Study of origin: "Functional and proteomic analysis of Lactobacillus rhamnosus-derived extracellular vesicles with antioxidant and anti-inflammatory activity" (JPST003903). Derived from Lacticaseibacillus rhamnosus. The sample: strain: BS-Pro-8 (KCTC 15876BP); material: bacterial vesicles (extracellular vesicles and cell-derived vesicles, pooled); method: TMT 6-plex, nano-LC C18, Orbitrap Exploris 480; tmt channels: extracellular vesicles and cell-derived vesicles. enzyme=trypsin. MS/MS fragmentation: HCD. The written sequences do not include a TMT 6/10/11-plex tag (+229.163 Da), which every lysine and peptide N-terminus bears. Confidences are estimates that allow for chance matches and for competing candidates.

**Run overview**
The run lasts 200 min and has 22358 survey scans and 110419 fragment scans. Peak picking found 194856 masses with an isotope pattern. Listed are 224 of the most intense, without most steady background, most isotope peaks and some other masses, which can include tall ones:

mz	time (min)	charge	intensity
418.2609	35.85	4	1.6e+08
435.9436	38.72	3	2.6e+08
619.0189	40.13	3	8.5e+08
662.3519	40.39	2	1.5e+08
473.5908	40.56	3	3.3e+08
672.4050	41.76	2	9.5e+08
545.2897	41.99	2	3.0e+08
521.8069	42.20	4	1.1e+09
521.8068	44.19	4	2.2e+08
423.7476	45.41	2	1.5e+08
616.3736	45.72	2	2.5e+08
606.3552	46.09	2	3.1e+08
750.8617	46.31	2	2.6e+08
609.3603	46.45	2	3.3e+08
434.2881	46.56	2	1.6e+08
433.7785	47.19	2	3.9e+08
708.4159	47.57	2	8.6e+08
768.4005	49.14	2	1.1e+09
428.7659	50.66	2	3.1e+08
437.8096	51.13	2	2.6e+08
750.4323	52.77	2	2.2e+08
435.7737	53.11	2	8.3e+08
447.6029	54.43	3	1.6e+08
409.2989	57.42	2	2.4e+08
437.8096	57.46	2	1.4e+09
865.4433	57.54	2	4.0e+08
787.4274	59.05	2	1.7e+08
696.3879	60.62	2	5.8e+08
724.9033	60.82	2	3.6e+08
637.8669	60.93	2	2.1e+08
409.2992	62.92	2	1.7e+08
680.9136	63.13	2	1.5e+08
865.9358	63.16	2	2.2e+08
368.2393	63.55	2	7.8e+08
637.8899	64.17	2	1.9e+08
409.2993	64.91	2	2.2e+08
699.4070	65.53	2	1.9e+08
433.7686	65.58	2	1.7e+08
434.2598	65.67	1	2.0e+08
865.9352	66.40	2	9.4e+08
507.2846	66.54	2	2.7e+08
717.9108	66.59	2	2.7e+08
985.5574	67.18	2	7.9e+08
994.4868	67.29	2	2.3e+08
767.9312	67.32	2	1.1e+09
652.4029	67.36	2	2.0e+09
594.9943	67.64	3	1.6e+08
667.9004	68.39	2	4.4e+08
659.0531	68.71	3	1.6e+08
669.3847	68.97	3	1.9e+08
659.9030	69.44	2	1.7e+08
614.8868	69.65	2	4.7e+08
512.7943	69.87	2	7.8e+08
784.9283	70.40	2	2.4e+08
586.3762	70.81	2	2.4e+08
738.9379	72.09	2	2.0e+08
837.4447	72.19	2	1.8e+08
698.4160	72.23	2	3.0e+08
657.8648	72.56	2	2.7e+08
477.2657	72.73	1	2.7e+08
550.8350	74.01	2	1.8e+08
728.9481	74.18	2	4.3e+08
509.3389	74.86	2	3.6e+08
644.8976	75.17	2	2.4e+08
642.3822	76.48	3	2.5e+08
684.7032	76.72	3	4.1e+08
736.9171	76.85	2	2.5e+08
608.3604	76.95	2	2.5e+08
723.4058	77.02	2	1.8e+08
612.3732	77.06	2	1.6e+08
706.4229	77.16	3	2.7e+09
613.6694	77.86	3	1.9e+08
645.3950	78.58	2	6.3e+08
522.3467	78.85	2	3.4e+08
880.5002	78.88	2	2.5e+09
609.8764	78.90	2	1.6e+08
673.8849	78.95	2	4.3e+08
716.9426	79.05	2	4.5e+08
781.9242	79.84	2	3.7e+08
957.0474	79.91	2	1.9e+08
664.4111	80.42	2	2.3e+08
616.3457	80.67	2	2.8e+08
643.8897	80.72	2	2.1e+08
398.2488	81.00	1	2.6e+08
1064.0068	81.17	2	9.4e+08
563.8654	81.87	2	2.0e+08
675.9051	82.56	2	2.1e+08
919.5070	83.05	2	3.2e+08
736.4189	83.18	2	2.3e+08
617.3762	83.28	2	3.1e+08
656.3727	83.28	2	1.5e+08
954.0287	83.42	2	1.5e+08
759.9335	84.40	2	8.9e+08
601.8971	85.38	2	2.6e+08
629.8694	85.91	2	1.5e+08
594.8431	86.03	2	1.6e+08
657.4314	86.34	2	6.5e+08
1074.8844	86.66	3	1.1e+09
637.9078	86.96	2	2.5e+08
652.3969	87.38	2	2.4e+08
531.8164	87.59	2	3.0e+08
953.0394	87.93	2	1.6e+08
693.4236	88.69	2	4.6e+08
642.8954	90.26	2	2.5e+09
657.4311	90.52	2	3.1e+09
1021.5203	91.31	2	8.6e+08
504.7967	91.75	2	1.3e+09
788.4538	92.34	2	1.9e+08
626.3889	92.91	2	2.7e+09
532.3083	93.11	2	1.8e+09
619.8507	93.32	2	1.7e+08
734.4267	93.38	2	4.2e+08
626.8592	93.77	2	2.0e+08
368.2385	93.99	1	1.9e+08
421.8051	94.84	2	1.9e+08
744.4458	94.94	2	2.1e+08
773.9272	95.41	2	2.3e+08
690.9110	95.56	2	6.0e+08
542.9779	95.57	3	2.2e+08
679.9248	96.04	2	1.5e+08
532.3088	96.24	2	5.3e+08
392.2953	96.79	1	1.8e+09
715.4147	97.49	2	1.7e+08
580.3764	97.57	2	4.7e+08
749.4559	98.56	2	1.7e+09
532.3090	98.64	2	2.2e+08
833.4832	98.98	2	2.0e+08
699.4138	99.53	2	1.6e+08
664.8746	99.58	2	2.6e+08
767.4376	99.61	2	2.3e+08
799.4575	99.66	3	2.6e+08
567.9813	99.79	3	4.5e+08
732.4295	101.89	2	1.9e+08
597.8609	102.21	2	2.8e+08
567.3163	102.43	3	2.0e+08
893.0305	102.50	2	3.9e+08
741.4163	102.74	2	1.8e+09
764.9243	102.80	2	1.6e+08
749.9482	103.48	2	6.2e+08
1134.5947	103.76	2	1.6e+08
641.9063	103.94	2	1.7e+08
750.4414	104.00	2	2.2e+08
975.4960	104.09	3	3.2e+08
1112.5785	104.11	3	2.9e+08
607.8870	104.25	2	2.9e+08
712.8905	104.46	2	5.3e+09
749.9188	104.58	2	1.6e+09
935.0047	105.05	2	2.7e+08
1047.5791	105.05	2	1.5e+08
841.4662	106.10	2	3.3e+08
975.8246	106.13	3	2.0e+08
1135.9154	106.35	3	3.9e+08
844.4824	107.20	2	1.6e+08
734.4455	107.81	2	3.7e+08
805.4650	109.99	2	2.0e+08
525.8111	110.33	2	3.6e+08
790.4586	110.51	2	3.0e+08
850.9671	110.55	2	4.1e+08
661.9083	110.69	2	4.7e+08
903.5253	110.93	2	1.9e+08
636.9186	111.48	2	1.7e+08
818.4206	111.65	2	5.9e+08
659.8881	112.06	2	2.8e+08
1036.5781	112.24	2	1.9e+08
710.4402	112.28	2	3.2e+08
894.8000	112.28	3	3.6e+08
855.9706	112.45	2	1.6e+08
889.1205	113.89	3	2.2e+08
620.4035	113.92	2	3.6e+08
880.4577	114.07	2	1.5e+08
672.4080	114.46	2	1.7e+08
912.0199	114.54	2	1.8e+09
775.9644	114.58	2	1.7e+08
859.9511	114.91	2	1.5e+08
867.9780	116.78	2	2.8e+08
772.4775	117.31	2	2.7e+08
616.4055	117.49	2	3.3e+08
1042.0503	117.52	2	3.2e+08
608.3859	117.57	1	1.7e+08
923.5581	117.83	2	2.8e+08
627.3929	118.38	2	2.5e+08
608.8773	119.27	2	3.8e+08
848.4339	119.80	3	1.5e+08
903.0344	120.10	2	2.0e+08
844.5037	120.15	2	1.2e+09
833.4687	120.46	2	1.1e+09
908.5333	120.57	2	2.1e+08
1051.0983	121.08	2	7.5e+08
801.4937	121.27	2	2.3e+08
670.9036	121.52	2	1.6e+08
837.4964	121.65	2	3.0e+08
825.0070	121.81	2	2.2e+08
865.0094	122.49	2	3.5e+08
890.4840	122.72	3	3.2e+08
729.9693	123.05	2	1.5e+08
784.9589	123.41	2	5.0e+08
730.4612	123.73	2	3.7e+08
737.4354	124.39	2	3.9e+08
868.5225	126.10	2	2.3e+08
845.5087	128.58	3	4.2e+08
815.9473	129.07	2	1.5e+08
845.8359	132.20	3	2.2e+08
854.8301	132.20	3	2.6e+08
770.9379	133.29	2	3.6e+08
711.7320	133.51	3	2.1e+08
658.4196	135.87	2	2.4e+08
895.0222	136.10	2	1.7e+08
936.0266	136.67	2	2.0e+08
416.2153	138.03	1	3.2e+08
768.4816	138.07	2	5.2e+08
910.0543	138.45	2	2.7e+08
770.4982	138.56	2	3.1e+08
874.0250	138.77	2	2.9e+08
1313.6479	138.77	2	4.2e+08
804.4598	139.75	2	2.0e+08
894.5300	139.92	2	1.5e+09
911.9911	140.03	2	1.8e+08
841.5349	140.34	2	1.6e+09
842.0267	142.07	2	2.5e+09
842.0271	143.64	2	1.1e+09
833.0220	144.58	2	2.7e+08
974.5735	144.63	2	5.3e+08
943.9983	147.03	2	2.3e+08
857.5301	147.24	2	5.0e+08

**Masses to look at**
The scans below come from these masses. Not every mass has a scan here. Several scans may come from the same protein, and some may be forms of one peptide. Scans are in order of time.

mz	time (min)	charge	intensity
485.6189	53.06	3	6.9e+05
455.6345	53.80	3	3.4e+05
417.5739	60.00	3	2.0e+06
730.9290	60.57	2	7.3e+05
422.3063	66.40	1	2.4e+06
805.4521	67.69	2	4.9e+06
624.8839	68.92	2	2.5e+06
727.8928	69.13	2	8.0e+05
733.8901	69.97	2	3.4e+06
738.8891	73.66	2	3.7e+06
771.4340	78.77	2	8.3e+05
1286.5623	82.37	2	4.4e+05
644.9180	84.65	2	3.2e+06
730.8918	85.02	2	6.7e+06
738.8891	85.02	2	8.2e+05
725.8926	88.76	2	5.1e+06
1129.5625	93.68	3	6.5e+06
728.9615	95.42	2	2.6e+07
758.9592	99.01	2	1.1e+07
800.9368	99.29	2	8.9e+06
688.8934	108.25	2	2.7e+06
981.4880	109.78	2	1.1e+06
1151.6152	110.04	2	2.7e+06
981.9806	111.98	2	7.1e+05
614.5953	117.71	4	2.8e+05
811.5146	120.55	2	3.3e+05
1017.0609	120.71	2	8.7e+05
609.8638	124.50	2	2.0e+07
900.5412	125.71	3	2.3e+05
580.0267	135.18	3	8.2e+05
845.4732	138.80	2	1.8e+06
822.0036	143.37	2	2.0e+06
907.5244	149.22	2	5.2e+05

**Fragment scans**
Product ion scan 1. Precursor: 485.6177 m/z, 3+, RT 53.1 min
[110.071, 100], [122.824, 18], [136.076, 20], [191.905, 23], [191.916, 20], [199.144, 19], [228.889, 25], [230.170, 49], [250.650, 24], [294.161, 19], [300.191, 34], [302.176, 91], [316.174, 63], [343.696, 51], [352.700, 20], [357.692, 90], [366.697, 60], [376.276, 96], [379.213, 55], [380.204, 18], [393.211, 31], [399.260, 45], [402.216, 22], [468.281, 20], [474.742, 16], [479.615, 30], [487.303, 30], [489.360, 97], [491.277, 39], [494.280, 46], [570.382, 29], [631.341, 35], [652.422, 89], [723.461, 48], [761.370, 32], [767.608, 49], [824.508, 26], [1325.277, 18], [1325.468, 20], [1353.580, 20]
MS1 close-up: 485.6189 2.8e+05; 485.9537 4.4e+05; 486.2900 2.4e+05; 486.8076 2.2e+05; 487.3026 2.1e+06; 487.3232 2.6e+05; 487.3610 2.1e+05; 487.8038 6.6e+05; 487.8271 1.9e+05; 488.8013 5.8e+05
Marked peaks: 376.276 y1 +K | 489.360 y2 +L | 652.422 y3 +Y | 723.461 y4 +A | 824.508 y5 +T | 494.280 b2 +YT | 631.341 b3 +H | 316.174 b3(2+) | 366.697 b4(2+) +T | 402.216 b5(2+) +A | 357.692 b4-18(2+) | 393.211 b5-18(2+) | 474.742 b6-18(2+) | 479.615 precursor-18(3+) | 110.071 imm(H) | 136.076 imm(Y) | 230.170 cleaved tag
First choice: YTHTAYLK (99%)

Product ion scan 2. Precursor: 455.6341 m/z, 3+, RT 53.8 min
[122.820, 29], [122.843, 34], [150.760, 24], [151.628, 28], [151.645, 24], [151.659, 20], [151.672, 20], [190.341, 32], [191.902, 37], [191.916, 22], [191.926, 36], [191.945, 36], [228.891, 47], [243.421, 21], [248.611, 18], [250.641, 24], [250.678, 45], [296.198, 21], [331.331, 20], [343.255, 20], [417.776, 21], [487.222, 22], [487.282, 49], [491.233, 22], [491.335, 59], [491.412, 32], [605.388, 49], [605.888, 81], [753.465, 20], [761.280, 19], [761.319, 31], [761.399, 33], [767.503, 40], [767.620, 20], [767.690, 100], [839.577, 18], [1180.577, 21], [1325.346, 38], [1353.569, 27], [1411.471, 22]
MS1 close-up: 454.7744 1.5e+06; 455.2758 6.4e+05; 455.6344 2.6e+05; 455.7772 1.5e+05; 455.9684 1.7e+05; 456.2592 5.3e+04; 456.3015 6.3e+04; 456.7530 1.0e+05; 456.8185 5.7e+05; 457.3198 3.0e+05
Marked peaks: no assignments
First choice: unassigned

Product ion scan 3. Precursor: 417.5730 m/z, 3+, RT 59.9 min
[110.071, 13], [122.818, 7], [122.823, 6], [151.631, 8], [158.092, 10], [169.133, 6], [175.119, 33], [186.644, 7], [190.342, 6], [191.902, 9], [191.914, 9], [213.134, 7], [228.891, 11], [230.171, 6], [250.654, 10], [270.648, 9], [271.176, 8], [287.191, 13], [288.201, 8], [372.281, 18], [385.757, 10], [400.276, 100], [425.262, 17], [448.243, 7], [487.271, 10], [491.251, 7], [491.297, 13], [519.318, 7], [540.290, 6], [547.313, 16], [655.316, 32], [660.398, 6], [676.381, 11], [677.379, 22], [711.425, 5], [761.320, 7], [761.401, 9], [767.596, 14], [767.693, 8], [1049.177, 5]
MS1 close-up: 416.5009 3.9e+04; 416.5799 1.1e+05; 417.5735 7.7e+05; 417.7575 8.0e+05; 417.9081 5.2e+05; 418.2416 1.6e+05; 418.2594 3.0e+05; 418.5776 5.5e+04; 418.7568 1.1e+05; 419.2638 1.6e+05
Marked peaks: 175.119 y1 +R | 288.201 y2 +L | 425.262 y3 +H | 213.134 y3(2+) | 540.290 y4 +D | 270.648 y4(2+) | 655.316 y5 +D | 287.191 b1 +G | 400.276 b2 +I | 711.425 b5 +PVD | 158.092 y1-17 | 271.176 y2-17 | 372.281 a2 | 110.071 imm(H) | 230.171 cleaved tag
First choice: GIPVDDHLR (99%)

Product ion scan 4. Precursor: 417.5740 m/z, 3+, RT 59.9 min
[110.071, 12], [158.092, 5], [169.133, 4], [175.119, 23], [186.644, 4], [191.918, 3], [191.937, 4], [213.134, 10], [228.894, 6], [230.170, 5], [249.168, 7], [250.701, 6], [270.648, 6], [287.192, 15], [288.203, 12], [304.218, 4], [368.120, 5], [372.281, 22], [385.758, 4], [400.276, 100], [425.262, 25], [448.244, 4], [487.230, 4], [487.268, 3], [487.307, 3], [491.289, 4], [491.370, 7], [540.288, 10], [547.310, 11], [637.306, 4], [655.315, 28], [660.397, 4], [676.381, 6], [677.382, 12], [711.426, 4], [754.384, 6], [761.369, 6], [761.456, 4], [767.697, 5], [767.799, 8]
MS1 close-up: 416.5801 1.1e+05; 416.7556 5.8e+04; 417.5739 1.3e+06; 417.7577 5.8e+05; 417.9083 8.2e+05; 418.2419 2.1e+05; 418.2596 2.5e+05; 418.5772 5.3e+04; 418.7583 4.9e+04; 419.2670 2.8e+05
The same precursor as scan 3 and at about the same time. Recurring here: that scan's b5, y1, y2, y3, y3(2+), y4, y4(2+) and y5.
Marked peaks: 175.119 y1 +R | 288.203 y2 +L | 425.262 y3 +H | 213.134 y3(2+) | 540.288 y4 +D | 270.648 y4(2+) | 655.315 y5 +D | 754.384 y6 +V | 287.192 b1 +G | 400.276 b2 +I | 711.426 b5 +PVD | 158.092 y1-17 | 637.306 y5-18 | 372.281 a2 | 368.120 internal-DDH | 110.071 imm(H) | 230.170 cleaved tag
First choice: GIPVDDHLR (99%)

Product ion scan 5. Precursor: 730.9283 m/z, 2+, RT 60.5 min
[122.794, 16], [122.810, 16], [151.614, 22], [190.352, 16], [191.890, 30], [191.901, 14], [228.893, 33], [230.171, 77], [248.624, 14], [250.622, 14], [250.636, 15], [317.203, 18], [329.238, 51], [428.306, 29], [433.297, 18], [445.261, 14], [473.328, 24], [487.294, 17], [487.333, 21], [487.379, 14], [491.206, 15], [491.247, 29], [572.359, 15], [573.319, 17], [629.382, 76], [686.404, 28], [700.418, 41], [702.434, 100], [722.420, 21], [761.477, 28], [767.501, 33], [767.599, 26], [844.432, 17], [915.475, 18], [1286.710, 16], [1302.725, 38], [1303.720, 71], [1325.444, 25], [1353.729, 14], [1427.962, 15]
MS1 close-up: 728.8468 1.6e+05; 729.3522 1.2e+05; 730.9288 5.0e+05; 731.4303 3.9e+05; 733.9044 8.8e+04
Marked peaks: 433.297 y2 +GK | 317.203 b1 +S | 445.261 b2 +Q | 573.319 b3 +Q | 844.432 b6 +AEA | 915.475 b7 +A | 722.420 precursor-17(2+) | 230.171 cleaved tag
First choice: SQQAEAALGK (90%)

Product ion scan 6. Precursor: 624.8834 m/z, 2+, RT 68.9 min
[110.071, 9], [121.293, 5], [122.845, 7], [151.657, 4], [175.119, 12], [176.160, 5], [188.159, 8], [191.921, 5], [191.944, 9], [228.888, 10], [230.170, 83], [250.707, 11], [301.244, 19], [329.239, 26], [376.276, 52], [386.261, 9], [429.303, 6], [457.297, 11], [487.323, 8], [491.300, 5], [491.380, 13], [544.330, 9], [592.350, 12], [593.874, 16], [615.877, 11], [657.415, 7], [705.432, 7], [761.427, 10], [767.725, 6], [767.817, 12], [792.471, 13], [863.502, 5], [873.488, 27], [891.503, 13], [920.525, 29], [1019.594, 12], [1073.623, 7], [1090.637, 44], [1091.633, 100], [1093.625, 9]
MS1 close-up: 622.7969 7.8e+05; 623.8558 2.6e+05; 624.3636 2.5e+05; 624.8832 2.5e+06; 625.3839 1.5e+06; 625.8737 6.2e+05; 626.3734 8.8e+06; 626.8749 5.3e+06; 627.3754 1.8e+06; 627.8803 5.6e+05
Marked peaks: 376.276 y1 +K | 491.300 y2 +D | 592.350 y3 +T | 705.432 y4 +L | 792.471 y5 +S | 863.502 y6 +A | 920.525 y7 +G | 329.239 b1 +V | 386.261 b2 +G | 457.297 b3 +A | 544.330 b4 +S | 657.415 b5 +L | 873.488 b7 +TD | 301.244 a1 | 429.303 a3 | 615.877 precursor-18(2+) | 230.170 cleaved tag
First choice: VGASLTDK (99%)

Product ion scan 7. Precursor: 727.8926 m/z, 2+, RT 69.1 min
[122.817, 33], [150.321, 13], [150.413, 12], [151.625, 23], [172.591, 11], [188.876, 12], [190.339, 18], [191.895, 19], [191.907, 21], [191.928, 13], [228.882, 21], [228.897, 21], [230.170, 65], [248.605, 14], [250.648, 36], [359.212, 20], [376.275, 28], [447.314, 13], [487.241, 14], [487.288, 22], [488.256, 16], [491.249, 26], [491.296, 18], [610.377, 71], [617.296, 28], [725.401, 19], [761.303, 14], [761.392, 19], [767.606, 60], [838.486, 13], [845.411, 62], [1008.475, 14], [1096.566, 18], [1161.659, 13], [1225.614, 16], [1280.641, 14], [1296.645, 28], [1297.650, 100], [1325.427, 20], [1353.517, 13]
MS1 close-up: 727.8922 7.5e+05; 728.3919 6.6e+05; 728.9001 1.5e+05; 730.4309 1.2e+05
Marked peaks: 376.275 y1 +K | 447.314 y2 +A | 610.377 y3 +Y | 725.401 y4 +D | 838.486 y5 +I | 1096.566 y7 +EE | 359.212 b1 +E | 488.256 b2 +E | 617.296 b3 +E | 845.411 b5 +ID | 1008.475 b6 +Y | 230.170 cleaved tag
First choice: EEEIDYAK (99%)

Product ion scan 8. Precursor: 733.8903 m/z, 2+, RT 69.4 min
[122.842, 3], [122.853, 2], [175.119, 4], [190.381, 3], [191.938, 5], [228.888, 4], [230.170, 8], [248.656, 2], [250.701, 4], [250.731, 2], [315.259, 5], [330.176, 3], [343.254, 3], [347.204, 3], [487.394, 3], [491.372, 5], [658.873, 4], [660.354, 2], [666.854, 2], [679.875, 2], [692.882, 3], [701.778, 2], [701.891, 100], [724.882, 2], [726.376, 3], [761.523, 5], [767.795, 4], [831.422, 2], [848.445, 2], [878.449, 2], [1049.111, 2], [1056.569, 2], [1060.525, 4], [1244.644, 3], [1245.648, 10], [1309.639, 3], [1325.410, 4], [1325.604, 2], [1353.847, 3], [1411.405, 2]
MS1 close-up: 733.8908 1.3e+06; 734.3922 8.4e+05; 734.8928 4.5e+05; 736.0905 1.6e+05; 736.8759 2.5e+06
Marked peaks: 175.119 y1 +R | 347.204 y3 +TA | 848.445 y8 | 343.254 b1 +L | 878.449 b6 | 330.176 y3-17 | 831.422 y8-17 | 1060.525 y10-64 | 315.259 a1 | 701.891 precursor-64(2+) | 724.882 precursor-18(2+) | 230.170 cleaved tag
First choice: LM[Oxidation]ETSALETAR (90%)

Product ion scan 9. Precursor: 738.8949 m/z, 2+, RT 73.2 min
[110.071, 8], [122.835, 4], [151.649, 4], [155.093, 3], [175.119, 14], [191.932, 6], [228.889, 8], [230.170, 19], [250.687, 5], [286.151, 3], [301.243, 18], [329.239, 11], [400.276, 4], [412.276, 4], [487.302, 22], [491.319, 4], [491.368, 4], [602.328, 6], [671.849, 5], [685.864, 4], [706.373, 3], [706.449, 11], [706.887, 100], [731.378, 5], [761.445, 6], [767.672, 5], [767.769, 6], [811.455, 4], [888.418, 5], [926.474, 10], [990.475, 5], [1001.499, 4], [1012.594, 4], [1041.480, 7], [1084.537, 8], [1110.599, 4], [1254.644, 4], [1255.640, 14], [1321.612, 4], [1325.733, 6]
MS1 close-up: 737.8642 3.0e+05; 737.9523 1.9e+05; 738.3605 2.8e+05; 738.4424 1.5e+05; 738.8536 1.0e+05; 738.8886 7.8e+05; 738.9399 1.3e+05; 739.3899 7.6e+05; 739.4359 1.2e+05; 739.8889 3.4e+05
Marked peaks: 175.119 y1 +R | 487.302 y4 +LAQ | 602.328 y5 +D | 888.418 y8 +GND | 1001.499 y9 +L | 329.239 b1 +V | 990.475 b7 | 286.151 y2-17 | 1084.537 y10-64 | 412.276 b2-64 | 811.455 b6-64 | 926.474 b7-64 | 1110.599 b9-64 | 301.243 a1 | 706.887 precursor-64(2+) | 230.170 cleaved tag
First choice: VM[Oxidation]LGNDDLAQR (90%)

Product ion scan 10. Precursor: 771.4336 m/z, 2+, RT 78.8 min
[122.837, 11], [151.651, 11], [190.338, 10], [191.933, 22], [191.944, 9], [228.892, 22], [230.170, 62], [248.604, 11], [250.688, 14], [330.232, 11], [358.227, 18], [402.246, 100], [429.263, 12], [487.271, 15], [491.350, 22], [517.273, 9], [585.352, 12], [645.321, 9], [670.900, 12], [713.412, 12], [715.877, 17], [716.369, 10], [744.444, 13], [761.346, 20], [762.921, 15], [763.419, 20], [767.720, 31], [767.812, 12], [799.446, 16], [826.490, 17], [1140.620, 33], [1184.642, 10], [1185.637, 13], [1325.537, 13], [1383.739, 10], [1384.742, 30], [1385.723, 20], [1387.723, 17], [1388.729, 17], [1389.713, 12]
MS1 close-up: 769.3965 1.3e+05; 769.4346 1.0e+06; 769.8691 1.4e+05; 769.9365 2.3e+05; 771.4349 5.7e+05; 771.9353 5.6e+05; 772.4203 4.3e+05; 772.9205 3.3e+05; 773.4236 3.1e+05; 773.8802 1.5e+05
Marked peaks: 402.246 y4 | 517.273 y5 +N[Deamidated] | 645.321 y7 +GA | 716.369 y8 +A | 1184.642 y12 | 358.227 b1 +Q | 585.352 b3 +LN | 713.412 b4 +Q | 826.490 b5 +I | 1140.620 b9 | 330.232 a1 | 762.921 precursor-17(2+) | 230.170 cleaved tag | 763.419 precursor-17(2+) iso1 | 1185.637 y12 iso1
First choice: QLNQIAGAN[Deamidated]GIGR (99%)

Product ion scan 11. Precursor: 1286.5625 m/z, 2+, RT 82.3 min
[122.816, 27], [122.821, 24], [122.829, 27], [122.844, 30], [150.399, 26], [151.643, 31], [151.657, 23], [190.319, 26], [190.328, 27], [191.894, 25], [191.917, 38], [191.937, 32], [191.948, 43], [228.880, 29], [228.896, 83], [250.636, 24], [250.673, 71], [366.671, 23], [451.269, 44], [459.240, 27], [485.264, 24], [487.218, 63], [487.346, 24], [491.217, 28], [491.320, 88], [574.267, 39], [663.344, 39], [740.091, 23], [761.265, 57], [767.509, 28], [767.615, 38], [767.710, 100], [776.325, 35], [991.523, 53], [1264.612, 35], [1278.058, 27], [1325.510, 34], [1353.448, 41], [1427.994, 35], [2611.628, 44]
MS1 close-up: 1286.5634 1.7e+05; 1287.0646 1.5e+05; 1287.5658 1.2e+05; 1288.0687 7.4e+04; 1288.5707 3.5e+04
Marked peaks: 451.269 y3 +YIR | 663.344 y5 +PD | 991.523 y8 +TQV | 1264.612 y11 +SAD | 459.240 b2 +ND | 574.267 b3 +D | 776.325 b5 +SD | 1278.058 precursor-17(2+)
First choice: NDDSDTGSDGDSADTQVPDYIR (90%)

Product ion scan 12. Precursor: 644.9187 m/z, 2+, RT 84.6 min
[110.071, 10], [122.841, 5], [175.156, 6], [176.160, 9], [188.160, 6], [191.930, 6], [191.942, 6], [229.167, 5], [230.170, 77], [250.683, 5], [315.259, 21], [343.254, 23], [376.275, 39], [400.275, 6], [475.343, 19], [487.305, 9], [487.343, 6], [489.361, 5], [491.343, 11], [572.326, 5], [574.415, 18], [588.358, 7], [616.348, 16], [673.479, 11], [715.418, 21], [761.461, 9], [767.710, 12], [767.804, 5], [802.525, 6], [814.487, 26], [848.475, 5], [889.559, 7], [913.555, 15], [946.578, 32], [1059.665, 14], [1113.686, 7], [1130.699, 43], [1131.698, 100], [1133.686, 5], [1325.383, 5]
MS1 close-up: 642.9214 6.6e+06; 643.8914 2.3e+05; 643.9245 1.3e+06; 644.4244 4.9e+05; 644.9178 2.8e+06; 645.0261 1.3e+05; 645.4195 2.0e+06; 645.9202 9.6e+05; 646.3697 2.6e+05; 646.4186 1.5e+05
Marked peaks: 376.275 y1 +K | 475.343 y2 +V | 574.415 y3 +V | 673.479 y4 +V | 802.525 y5 +E | 889.559 y6 +S | 946.578 y7 +G | 343.254 b1 +I | 400.275 b2 +G | 487.305 b3 +S | 616.348 b4 +E | 715.418 b5 +V | 814.487 b6 +V | 913.555 b7 +V | 315.259 a1 | 588.358 a4 | 230.170 cleaved tag
First choice: IGSEVVVK (99%)

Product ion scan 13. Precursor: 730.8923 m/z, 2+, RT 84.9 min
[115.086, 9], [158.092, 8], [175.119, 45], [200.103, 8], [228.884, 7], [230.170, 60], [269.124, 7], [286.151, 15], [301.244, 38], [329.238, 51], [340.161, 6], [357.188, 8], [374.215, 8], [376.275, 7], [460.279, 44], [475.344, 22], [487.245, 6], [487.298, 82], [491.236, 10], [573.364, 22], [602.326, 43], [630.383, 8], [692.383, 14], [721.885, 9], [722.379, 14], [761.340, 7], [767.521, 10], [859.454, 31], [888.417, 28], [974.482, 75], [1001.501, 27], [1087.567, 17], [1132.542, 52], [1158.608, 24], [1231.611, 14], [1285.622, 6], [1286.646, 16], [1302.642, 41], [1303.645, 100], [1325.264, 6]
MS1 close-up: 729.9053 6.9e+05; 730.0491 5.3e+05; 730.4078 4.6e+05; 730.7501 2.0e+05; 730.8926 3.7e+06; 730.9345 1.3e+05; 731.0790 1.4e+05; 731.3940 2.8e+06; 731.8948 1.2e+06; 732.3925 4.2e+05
Relative to scan 9, the neutral mass is about 16.01 Da lighter. Shared peaks include scan 9's b1, y1, y4, y5, y8 and y9. Moved by the same mass: that scan's b7 to 974.482.
Marked peaks: 175.119 y1 +R | 374.215 y3 +AQ | 487.298 y4 +L | 602.326 y5 +D | 888.417 y8 +GND | 1001.501 y9 +L | 1132.542 y10 +M | 329.238 b1 +V | 460.279 b2 +M | 573.364 b3 +L | 630.383 b4 +G | 859.454 b6 +ND | 974.482 b7 +D | 1087.567 b8 +L | 1158.608 b9 +A | 158.092 y1-17 | 286.151 y2-17 | 357.188 y3-17 | 301.244 a1 | 721.885 precursor-18(2+) | 722.379 precursor-17(2+) | 200.103 internal-AQ | 230.170 cleaved tag
First choice: VMLGNDDLAQR (99%)

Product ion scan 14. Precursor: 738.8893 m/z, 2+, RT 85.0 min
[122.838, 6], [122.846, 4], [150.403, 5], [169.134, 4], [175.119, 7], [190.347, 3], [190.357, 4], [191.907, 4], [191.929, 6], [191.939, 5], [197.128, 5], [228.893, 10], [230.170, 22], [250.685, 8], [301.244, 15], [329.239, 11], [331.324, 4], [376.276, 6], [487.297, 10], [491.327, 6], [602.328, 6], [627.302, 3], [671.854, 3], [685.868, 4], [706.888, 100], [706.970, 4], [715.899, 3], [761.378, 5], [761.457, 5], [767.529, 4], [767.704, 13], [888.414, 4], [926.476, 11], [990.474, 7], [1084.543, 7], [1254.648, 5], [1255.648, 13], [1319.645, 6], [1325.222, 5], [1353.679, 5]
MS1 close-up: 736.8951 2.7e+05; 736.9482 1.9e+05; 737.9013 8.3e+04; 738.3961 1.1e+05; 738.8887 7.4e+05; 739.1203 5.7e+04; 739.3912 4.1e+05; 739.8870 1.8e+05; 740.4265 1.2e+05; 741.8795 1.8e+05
The same precursor as scan 9, but 12 min later. The peaks in common include that scan's b1, b7, y1, y4, y5 and y8.
Marked peaks: 175.119 y1 +R | 487.297 y4 +LAQ | 602.328 y5 +D | 888.414 y8 +GND | 329.239 b1 +V | 990.474 b7 | 1084.543 y10-64 | 926.476 b7-64 | 301.244 a1 | 706.888 precursor-64(2+) | 230.170 cleaved tag
First choice: VM[Oxidation]LGNDDLAQR (99%)

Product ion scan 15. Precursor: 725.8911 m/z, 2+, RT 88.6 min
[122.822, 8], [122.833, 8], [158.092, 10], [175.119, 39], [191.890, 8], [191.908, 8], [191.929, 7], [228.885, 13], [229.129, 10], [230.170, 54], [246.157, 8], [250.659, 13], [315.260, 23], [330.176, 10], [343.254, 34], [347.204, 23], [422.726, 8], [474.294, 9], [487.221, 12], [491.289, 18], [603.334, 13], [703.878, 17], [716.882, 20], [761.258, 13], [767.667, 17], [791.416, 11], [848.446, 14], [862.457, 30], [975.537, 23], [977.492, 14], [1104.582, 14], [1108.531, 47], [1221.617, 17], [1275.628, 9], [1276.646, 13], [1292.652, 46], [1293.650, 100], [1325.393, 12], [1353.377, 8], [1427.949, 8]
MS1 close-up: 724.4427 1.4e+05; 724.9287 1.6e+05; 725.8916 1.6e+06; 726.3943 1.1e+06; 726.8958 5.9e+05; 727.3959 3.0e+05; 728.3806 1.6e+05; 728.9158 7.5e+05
Relative to scan 8, the neutral mass is about 16.00 Da lighter. Shared peaks include scan 8's b1, y1, y3 and y8. Moved by the same mass: that scan's b6 to 862.457.
Marked peaks: 175.119 y1 +R | 246.157 y2 +A | 347.204 y3 +T | 848.446 y8 | 977.492 y9 +E | 1108.531 y10 +M | 343.254 b1 +L | 474.294 b2 +M | 603.334 b3 +E | 791.416 b5 +TS | 862.457 b6 +A | 975.537 b7 +L | 1104.582 b8 +E | 158.092 y1-17 | 229.129 y2-17 | 330.176 y3-17 | 315.260 a1 | 716.882 precursor-18(2+) | 230.170 cleaved tag
First choice: LMETSALETAR (99%)

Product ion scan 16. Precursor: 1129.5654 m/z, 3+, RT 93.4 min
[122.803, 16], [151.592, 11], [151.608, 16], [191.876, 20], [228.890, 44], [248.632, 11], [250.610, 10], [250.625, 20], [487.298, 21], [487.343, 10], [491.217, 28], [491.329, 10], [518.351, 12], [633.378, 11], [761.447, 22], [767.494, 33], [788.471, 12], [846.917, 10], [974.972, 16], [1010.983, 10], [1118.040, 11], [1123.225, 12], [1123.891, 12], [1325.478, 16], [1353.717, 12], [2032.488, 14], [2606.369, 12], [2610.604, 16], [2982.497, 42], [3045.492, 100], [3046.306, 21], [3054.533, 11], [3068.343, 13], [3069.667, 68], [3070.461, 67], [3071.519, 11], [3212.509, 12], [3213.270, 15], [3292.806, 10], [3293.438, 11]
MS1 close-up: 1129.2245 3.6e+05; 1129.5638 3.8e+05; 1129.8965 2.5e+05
Marked peaks: 518.351 y3 +AAK | 633.378 y4 +D | 846.917 b13(2+) | 974.972 b15(2+) +QQ | 1123.225 precursor-18(3+)
First choice: QQLQGLDANDQHDQQAVDEGGYIDAAK with an M+1 precursor (55%)

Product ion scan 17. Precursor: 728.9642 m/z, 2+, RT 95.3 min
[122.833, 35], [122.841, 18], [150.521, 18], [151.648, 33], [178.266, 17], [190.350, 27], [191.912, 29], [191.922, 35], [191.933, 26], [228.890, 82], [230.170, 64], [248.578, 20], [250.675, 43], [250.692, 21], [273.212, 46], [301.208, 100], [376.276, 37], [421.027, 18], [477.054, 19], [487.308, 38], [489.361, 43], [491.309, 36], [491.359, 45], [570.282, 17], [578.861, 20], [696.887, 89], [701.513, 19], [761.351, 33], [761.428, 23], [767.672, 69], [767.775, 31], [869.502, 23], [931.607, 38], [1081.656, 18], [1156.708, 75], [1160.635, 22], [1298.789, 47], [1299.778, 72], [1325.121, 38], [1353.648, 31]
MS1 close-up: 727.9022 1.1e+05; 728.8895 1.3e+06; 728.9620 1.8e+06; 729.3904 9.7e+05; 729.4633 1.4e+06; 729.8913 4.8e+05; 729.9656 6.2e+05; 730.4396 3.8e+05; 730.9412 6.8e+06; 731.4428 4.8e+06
Marked peaks: 376.276 y1 +K | 489.361 y2 +L | 701.513 y4 +LV | 931.607 y6 +TE | 1156.708 y8 +PQ | 578.861 y8(2+) | 301.208 b1 +A | 869.502 b6 | 1081.656 b8 +VL | 273.212 a1 | 230.170 cleaved tag
First choice: APQTELVLK (85%)

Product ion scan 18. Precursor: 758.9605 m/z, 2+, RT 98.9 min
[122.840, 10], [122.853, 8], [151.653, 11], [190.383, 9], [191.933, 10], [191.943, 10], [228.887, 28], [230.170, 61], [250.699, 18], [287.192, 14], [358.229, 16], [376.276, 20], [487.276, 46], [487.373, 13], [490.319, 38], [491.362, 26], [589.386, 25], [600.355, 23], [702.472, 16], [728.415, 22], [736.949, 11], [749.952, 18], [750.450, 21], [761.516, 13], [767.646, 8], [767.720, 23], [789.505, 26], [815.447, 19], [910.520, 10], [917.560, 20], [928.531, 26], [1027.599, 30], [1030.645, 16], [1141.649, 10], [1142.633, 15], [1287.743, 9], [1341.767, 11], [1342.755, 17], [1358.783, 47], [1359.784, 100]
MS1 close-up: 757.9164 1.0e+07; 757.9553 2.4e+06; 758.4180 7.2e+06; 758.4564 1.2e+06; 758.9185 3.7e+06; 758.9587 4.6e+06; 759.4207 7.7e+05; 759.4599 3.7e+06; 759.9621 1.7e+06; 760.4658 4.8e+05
Marked peaks: 376.276 y1 +K | 490.319 y2 +N | 589.386 y3 +V | 702.472 y4 +L | 789.505 y5 +S | 917.560 y6 +Q | 1030.645 y7 +L | 287.192 b1 +G | 358.229 b2 +A | 487.276 b3 +E | 600.355 b4 +L | 728.415 b5 +Q | 815.447 b6 +S | 928.531 b7 +L | 1027.599 b8 +V | 1141.649 b9 +N | 910.520 b7-18 | 749.952 precursor-18(2+) | 750.450 precursor-17(2+) | 230.170 cleaved tag
First choice: GAELQSLVNK (99%)

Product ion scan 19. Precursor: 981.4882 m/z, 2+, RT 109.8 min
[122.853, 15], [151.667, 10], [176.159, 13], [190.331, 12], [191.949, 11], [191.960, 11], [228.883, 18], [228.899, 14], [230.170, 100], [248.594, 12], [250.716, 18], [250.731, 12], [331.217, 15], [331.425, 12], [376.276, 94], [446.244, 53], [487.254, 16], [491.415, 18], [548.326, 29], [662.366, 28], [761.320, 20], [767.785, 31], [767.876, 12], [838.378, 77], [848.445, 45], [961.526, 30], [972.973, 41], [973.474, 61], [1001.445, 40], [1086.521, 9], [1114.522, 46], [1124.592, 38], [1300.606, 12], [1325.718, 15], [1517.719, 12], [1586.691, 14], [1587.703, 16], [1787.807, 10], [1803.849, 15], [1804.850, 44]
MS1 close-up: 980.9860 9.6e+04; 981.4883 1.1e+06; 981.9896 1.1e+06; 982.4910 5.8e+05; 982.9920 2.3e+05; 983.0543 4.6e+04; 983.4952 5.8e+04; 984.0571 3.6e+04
Marked peaks: 376.276 y1 +K | 548.326 y3 +GD | 662.366 y4 +N | 848.445 y5 +W | 961.526 y6 +I | 1124.592 y7 +Y | 331.217 b1 +T | 446.244 b2 +D | 838.378 b5 +NYD | 1001.445 b6 +Y | 1114.522 b7 +I | 1300.606 b8 +W | 1586.691 b11 +NGD | 972.973 precursor-17(2+) | 230.170 cleaved tag | 973.474 precursor-17(2+) iso1 | 1587.703 b11 iso1
First choice: TDNYDYIWNGDK (99%)

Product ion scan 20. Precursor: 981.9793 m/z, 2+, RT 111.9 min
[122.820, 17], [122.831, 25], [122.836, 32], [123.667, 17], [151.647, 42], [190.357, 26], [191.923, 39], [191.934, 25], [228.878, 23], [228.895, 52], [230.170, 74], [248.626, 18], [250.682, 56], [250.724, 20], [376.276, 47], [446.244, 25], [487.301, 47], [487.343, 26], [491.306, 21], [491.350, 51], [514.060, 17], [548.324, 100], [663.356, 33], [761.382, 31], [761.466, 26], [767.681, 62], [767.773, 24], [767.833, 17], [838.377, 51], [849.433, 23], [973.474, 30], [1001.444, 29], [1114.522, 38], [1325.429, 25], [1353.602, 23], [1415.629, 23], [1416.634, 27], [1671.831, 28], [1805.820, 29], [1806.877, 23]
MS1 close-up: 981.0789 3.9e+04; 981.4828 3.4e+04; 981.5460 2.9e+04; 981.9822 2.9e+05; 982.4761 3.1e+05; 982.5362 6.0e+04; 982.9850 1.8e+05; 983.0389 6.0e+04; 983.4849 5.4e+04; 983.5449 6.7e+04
Compared with scan 19, this peptide measures about 0.98 Da heavier. Recurring here: that scan's b2, b5, b6, b7, y1 and y3. Shifted by that mass: scan 19's y4 to 663.356, y5 to 849.433.
Marked peaks: 376.276 y1 +K | 491.306 y2 +D | 548.324 y3 +G | 663.356 y4 +N[Deamidated] | 849.433 y5 +W | 446.244 b2 +TD | 838.377 b5 +NYD | 1001.444 b6 +Y | 1114.522 b7 +I | 1415.629 b9 +WN[Deamidated] | 973.474 precursor-17(2+) | 230.170 cleaved tag | 1416.634 b9 iso1
First choice: TDNYDYIWN[Deamidated]GDK (99%)

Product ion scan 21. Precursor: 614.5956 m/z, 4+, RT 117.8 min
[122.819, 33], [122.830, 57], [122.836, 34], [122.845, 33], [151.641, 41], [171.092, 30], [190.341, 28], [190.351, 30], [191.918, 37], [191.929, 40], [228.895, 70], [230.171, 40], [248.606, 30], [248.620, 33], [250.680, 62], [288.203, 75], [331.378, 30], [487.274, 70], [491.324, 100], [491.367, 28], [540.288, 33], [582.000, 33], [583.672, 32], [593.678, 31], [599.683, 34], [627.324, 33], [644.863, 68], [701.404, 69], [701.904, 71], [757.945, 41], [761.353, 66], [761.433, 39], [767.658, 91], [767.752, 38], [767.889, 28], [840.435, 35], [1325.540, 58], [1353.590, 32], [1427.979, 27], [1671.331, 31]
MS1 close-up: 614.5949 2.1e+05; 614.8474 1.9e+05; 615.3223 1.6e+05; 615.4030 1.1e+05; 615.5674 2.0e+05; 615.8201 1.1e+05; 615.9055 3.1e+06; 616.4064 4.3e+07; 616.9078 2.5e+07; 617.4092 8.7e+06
Marked peaks: 288.203 y2 +IR | 540.288 y4 +HD | 627.324 y5 +S | 840.435 y7 +NV | 644.863 b7(2+) | 701.404 b8(2+) +L | 757.945 b9(2+) +I | 230.171 cleaved tag | 701.904 b8(2+) iso1
First choice: IEQSKDELITNVSHDIR (90%)

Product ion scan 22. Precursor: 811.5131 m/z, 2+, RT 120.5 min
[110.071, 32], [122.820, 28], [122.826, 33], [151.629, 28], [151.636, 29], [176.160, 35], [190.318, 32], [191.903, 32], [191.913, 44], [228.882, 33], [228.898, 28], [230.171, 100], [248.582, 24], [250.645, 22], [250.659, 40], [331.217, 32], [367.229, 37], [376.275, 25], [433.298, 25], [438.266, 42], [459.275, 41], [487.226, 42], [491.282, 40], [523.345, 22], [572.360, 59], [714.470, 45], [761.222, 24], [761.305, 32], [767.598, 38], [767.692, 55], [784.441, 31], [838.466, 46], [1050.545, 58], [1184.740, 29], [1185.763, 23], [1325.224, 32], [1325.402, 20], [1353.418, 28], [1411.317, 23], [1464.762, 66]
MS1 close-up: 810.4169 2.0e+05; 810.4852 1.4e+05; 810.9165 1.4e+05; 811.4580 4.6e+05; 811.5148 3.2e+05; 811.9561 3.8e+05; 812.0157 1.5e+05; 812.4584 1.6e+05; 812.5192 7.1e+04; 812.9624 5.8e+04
Marked peaks: 376.275 y1 +K | 433.298 y2 +G | 714.470 y5 +PAI | 367.229 b1 +H | 438.266 b2 +A | 110.071 imm(H) | 230.171 cleaved tag
First choice: HAPILFPAIGK (80%)
Probably mixed in: TQLPDWEFK, 2+, precursor 811.46. Ions: 459.275 b2 | 523.345 y2 | 572.360 b3 | 784.441 b5 | 838.466 y4 | 1050.545 y6

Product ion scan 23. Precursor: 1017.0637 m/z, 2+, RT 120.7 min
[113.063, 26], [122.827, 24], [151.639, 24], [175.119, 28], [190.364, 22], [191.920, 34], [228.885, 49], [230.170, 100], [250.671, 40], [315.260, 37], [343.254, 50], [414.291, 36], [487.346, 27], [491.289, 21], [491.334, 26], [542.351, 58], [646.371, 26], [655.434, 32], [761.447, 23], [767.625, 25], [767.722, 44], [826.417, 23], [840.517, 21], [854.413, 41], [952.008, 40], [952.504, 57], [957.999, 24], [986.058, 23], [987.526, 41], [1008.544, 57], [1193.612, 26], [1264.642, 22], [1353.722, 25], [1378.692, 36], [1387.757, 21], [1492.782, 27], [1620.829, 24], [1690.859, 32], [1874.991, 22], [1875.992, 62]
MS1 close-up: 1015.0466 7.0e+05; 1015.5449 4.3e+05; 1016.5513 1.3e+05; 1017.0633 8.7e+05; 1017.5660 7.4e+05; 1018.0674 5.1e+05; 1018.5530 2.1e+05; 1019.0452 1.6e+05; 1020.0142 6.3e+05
Marked peaks: 175.119 y1 +R | 646.371 y5 | 1193.612 y10 | 1264.642 y11 +A | 1378.692 y12 +N | 1690.859 y15 +AQL | 343.254 b1 +L | 414.291 b2 +A | 542.351 b3 +Q | 655.434 b4 +L | 840.517 b6 +NA | 1387.757 b11 | 315.260 a1 | 230.170 cleaved tag
First choice: LAQLNAGQYQAPIFNR (99%)

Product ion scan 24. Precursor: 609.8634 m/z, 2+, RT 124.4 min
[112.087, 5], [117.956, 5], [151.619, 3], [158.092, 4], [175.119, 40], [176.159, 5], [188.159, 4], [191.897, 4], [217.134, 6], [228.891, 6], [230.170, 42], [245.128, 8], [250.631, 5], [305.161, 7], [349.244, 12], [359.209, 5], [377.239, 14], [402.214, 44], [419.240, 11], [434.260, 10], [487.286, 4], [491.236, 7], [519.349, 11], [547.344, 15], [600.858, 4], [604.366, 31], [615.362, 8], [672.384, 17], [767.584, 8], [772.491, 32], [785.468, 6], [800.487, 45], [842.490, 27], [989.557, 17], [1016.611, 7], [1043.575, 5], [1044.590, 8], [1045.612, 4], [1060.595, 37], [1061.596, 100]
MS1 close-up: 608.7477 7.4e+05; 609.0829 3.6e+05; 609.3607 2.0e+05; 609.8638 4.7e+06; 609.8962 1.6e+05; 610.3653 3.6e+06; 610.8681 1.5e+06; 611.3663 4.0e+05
Marked peaks: 175.119 y1 +R | 419.240 y3 +PF | 615.362 y5 +PV | 672.384 y6 +G | 785.468 y7 +I | 842.490 y8 +G | 377.239 b1 +F | 434.260 b2 +G | 547.344 b3 +I | 604.366 b4 +G | 800.487 b6 +PV | 158.092 y1-17 | 305.161 y2-17 | 402.214 y3-17 | 349.244 a1 | 519.349 a3 | 772.491 a6 | 600.858 precursor-18(2+) | 217.134 internal-PF-28 | 245.128 internal-PF | 112.087 imm(R-17) | 230.170 cleaved tag
First choice: FGIGPVPFR (99%)

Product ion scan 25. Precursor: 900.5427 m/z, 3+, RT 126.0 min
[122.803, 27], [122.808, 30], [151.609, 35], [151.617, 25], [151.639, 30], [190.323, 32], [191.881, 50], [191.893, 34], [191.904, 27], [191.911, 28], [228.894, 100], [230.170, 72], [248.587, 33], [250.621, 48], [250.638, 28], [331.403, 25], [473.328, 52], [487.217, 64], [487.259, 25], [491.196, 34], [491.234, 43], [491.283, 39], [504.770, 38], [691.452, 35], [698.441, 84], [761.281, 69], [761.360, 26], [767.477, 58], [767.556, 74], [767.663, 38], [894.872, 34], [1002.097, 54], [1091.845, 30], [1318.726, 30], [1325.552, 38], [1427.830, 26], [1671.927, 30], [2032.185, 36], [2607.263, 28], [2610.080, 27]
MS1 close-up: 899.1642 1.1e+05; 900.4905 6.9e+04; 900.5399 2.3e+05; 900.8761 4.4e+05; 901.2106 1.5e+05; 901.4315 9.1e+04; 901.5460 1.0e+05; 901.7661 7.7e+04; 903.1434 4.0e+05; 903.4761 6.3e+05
Marked peaks: 473.328 y2 +PK | 698.441 y4 +PQ | 691.452 y8(2+) | 1318.726 b11 | 894.872 precursor-17(3+) | 230.170 cleaved tag
First choice: TAVANIYAIGDVNLKPQPK (60%)

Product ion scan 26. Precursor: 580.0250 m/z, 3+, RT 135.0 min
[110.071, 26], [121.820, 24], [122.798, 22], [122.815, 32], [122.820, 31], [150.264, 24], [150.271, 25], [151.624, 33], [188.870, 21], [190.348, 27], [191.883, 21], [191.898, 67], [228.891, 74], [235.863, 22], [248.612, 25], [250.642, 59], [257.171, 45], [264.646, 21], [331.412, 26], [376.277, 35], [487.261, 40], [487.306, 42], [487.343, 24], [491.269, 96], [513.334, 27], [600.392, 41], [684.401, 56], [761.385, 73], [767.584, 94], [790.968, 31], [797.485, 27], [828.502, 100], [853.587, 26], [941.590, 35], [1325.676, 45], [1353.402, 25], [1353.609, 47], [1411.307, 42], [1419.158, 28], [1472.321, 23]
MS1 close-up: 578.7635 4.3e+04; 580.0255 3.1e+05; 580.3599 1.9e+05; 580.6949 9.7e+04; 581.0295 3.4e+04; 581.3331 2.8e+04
Marked peaks: 376.277 y1 +K | 513.334 y2 +H | 257.171 y2(2+) | 684.401 y4 +GN | 797.485 y5 +L | 600.392 b4 | 828.502 b6 +LD | 941.590 b7 +L | 110.071 imm(H)
First choice: GITVLDLLGNHK (85%)

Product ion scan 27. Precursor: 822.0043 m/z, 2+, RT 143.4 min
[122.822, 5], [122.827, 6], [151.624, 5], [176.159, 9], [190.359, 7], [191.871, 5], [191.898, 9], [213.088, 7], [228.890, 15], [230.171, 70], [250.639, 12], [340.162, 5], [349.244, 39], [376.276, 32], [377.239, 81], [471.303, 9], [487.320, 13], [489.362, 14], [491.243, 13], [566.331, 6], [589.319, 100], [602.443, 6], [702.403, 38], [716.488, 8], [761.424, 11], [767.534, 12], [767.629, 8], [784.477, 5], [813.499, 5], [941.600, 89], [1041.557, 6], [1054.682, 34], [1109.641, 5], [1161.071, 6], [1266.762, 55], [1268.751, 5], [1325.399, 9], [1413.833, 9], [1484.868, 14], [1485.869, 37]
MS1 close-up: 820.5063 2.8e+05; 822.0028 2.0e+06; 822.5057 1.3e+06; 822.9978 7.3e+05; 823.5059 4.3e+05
Marked peaks: 376.276 y1 +K | 489.362 y2 +L | 602.443 y3 +L | 716.488 y4 +N | 941.600 y7 +PGA | 471.303 y7(2+) | 1054.682 y8 +I | 1266.762 y10 +PD | 377.239 b1 +F | 589.319 b3 +PD | 702.403 b4 +I | 1041.557 b8 | 349.244 a1 | 213.088 internal-PD | 340.162 internal-PGAN | 566.331 internal-PGANLL | 230.171 cleaved tag
First choice: FPDIPGANLLK (99%)

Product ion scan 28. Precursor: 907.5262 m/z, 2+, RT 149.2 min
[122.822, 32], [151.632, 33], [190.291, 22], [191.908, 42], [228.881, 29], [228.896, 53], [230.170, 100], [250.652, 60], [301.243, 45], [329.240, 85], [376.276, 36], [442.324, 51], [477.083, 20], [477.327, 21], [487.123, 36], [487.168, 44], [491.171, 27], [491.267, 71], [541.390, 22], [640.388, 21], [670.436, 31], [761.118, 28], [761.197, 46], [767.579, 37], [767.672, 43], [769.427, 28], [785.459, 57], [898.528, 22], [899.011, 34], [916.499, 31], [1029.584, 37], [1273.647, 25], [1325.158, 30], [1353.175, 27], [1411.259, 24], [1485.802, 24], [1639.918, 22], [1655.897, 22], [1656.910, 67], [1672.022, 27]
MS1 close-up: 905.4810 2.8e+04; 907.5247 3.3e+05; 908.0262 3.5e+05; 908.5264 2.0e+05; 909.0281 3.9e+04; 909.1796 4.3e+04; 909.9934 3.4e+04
Marked peaks: 376.276 y1 +K | 477.327 y2 +T | 640.388 y3 +Y | 769.427 y4 +E | 916.499 y5 +F | 1029.584 y6 +L | 1273.647 y8 +ED | 1485.802 y10 +LV | 329.240 b1 +V | 442.324 b2 +L | 541.390 b3 +V | 670.436 b4 +E | 785.459 b5 +D | 301.243 a1 | 899.011 precursor-17(2+) | 230.170 cleaved tag
First choice: VLVEDLFEYTK (99%)

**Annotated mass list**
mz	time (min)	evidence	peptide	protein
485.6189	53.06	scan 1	YTHTAYLK	histidine kinase (A0A171J4E4)
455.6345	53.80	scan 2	unlabelled	-
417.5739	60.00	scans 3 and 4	GIPVDDHLR	NAD(P)/FAD-dependent oxidoreductase (A0AB74I986)
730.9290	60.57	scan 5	SQQAEAALGK	Sensor histidine kinase (A0A853J1U7)
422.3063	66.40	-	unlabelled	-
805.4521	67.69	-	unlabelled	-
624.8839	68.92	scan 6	VGASLTDK	histidine kinase (A0A171J4E4)
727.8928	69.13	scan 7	EEEIDYAK	argG
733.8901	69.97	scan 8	LM[Oxidation]ETSALETAR	mecA
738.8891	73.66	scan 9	VM[Oxidation]LGNDDLAQR	mecA
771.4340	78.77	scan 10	QLNQIAGAN[Deamidated]GIGR	argG
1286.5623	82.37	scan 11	NDDSDTGSDGDSADTQVPDYIR	mecA
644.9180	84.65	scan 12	IGSEVVVK	histidine kinase (A0A171J4E4)
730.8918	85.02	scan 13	VMLGNDDLAQR	mecA
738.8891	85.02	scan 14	VM[Oxidation]LGNDDLAQR	mecA
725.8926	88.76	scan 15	LMETSALETAR	mecA
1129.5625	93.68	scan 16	QQLQGLDANDQHDQQAVDEGGYIDAAK with an M+1 precursor (uncertain)	mecA, if the peptide is right
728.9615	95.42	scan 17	APQTELVLK	mecA
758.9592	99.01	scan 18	GAELQSLVNK	Galactose mutarotase (A0AAX0JYK9)
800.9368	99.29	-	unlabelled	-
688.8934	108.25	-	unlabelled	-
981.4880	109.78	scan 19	TDNYDYIWNGDK	Galactose mutarotase (A0AAX0JYK9)
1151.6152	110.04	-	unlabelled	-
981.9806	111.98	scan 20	TDNYDYIWN[Deamidated]GDK	Galactose mutarotase (A0AAX0JYK9)
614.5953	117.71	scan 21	IEQSKDELITNVSHDIR	histidine kinase (A0A171J4E4)
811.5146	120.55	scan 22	HAPILFPAIGK (uncertain)	Galactose mutarotase (A0AAX0JYK9), if the peptide is right
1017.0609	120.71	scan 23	LAQLNAGQYQAPIFNR	Sensor histidine kinase (A0A853J1U7)
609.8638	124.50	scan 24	FGIGPVPFR	Galactose mutarotase (A0AAX0JYK9)
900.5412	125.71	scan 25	TAVANIYAIGDVNLKPQPK (uncertain)	NAD(P)/FAD-dependent oxidoreductase (A0AB74I986), if the peptide is right
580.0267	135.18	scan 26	GITVLDLLGNHK	mecA
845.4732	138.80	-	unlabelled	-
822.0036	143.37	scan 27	FPDIPGANLLK	NAD(P)/FAD-dependent oxidoreductase (A0AB74I986)
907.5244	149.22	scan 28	VLVEDLFEYTK	histidine kinase (A0A171J4E4)

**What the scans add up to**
- Scans 1, 6, 12, 21 and 28: 5 peptides of histidine kinase (BWR10_01230, A0A171J4E4). These scans cover residues 150-166, 193-200, 206-216, 299-306 and 377-384 of its 396 residues.
- Scans 3, 4 and 27: 2 peptides of NAD(P)/FAD-dependent oxidoreductase (E6L36_01590, A0AB74I986). These scans cover residues 142-152 and 278-286 of its 441 residues. Scan 25 may belong here too.
- Scans 5 and 23: 2 peptides of Sensor histidine kinase (H0N82_03470, A0A853J1U7). These scans cover residues 83-108 of its 354 residues.
- Scans 7 and 10: 2 peptides of Argininosuccinate synthase (argG, A0A807RQY4). These scans cover residues 152-159 and 242-254 of its 406 residues.
- Scans 8, 9, 11, 13, 14, 15, 17 and 26: 5 peptides of Adapter protein MecA (mecA, A0A853J1N2). These scans cover residues 13-35, 82-103, 131-139 and 213-223 of its 227 residues. Scan 16 may belong here too.
- Scans 18, 19, 20 and 24: 3 peptides of Galactose mutarotase (BWR10_12595, A0AAX0JYK9). These scans cover residues 17-38 and 172-180 of its 293 residues. Scan 22 may belong here too.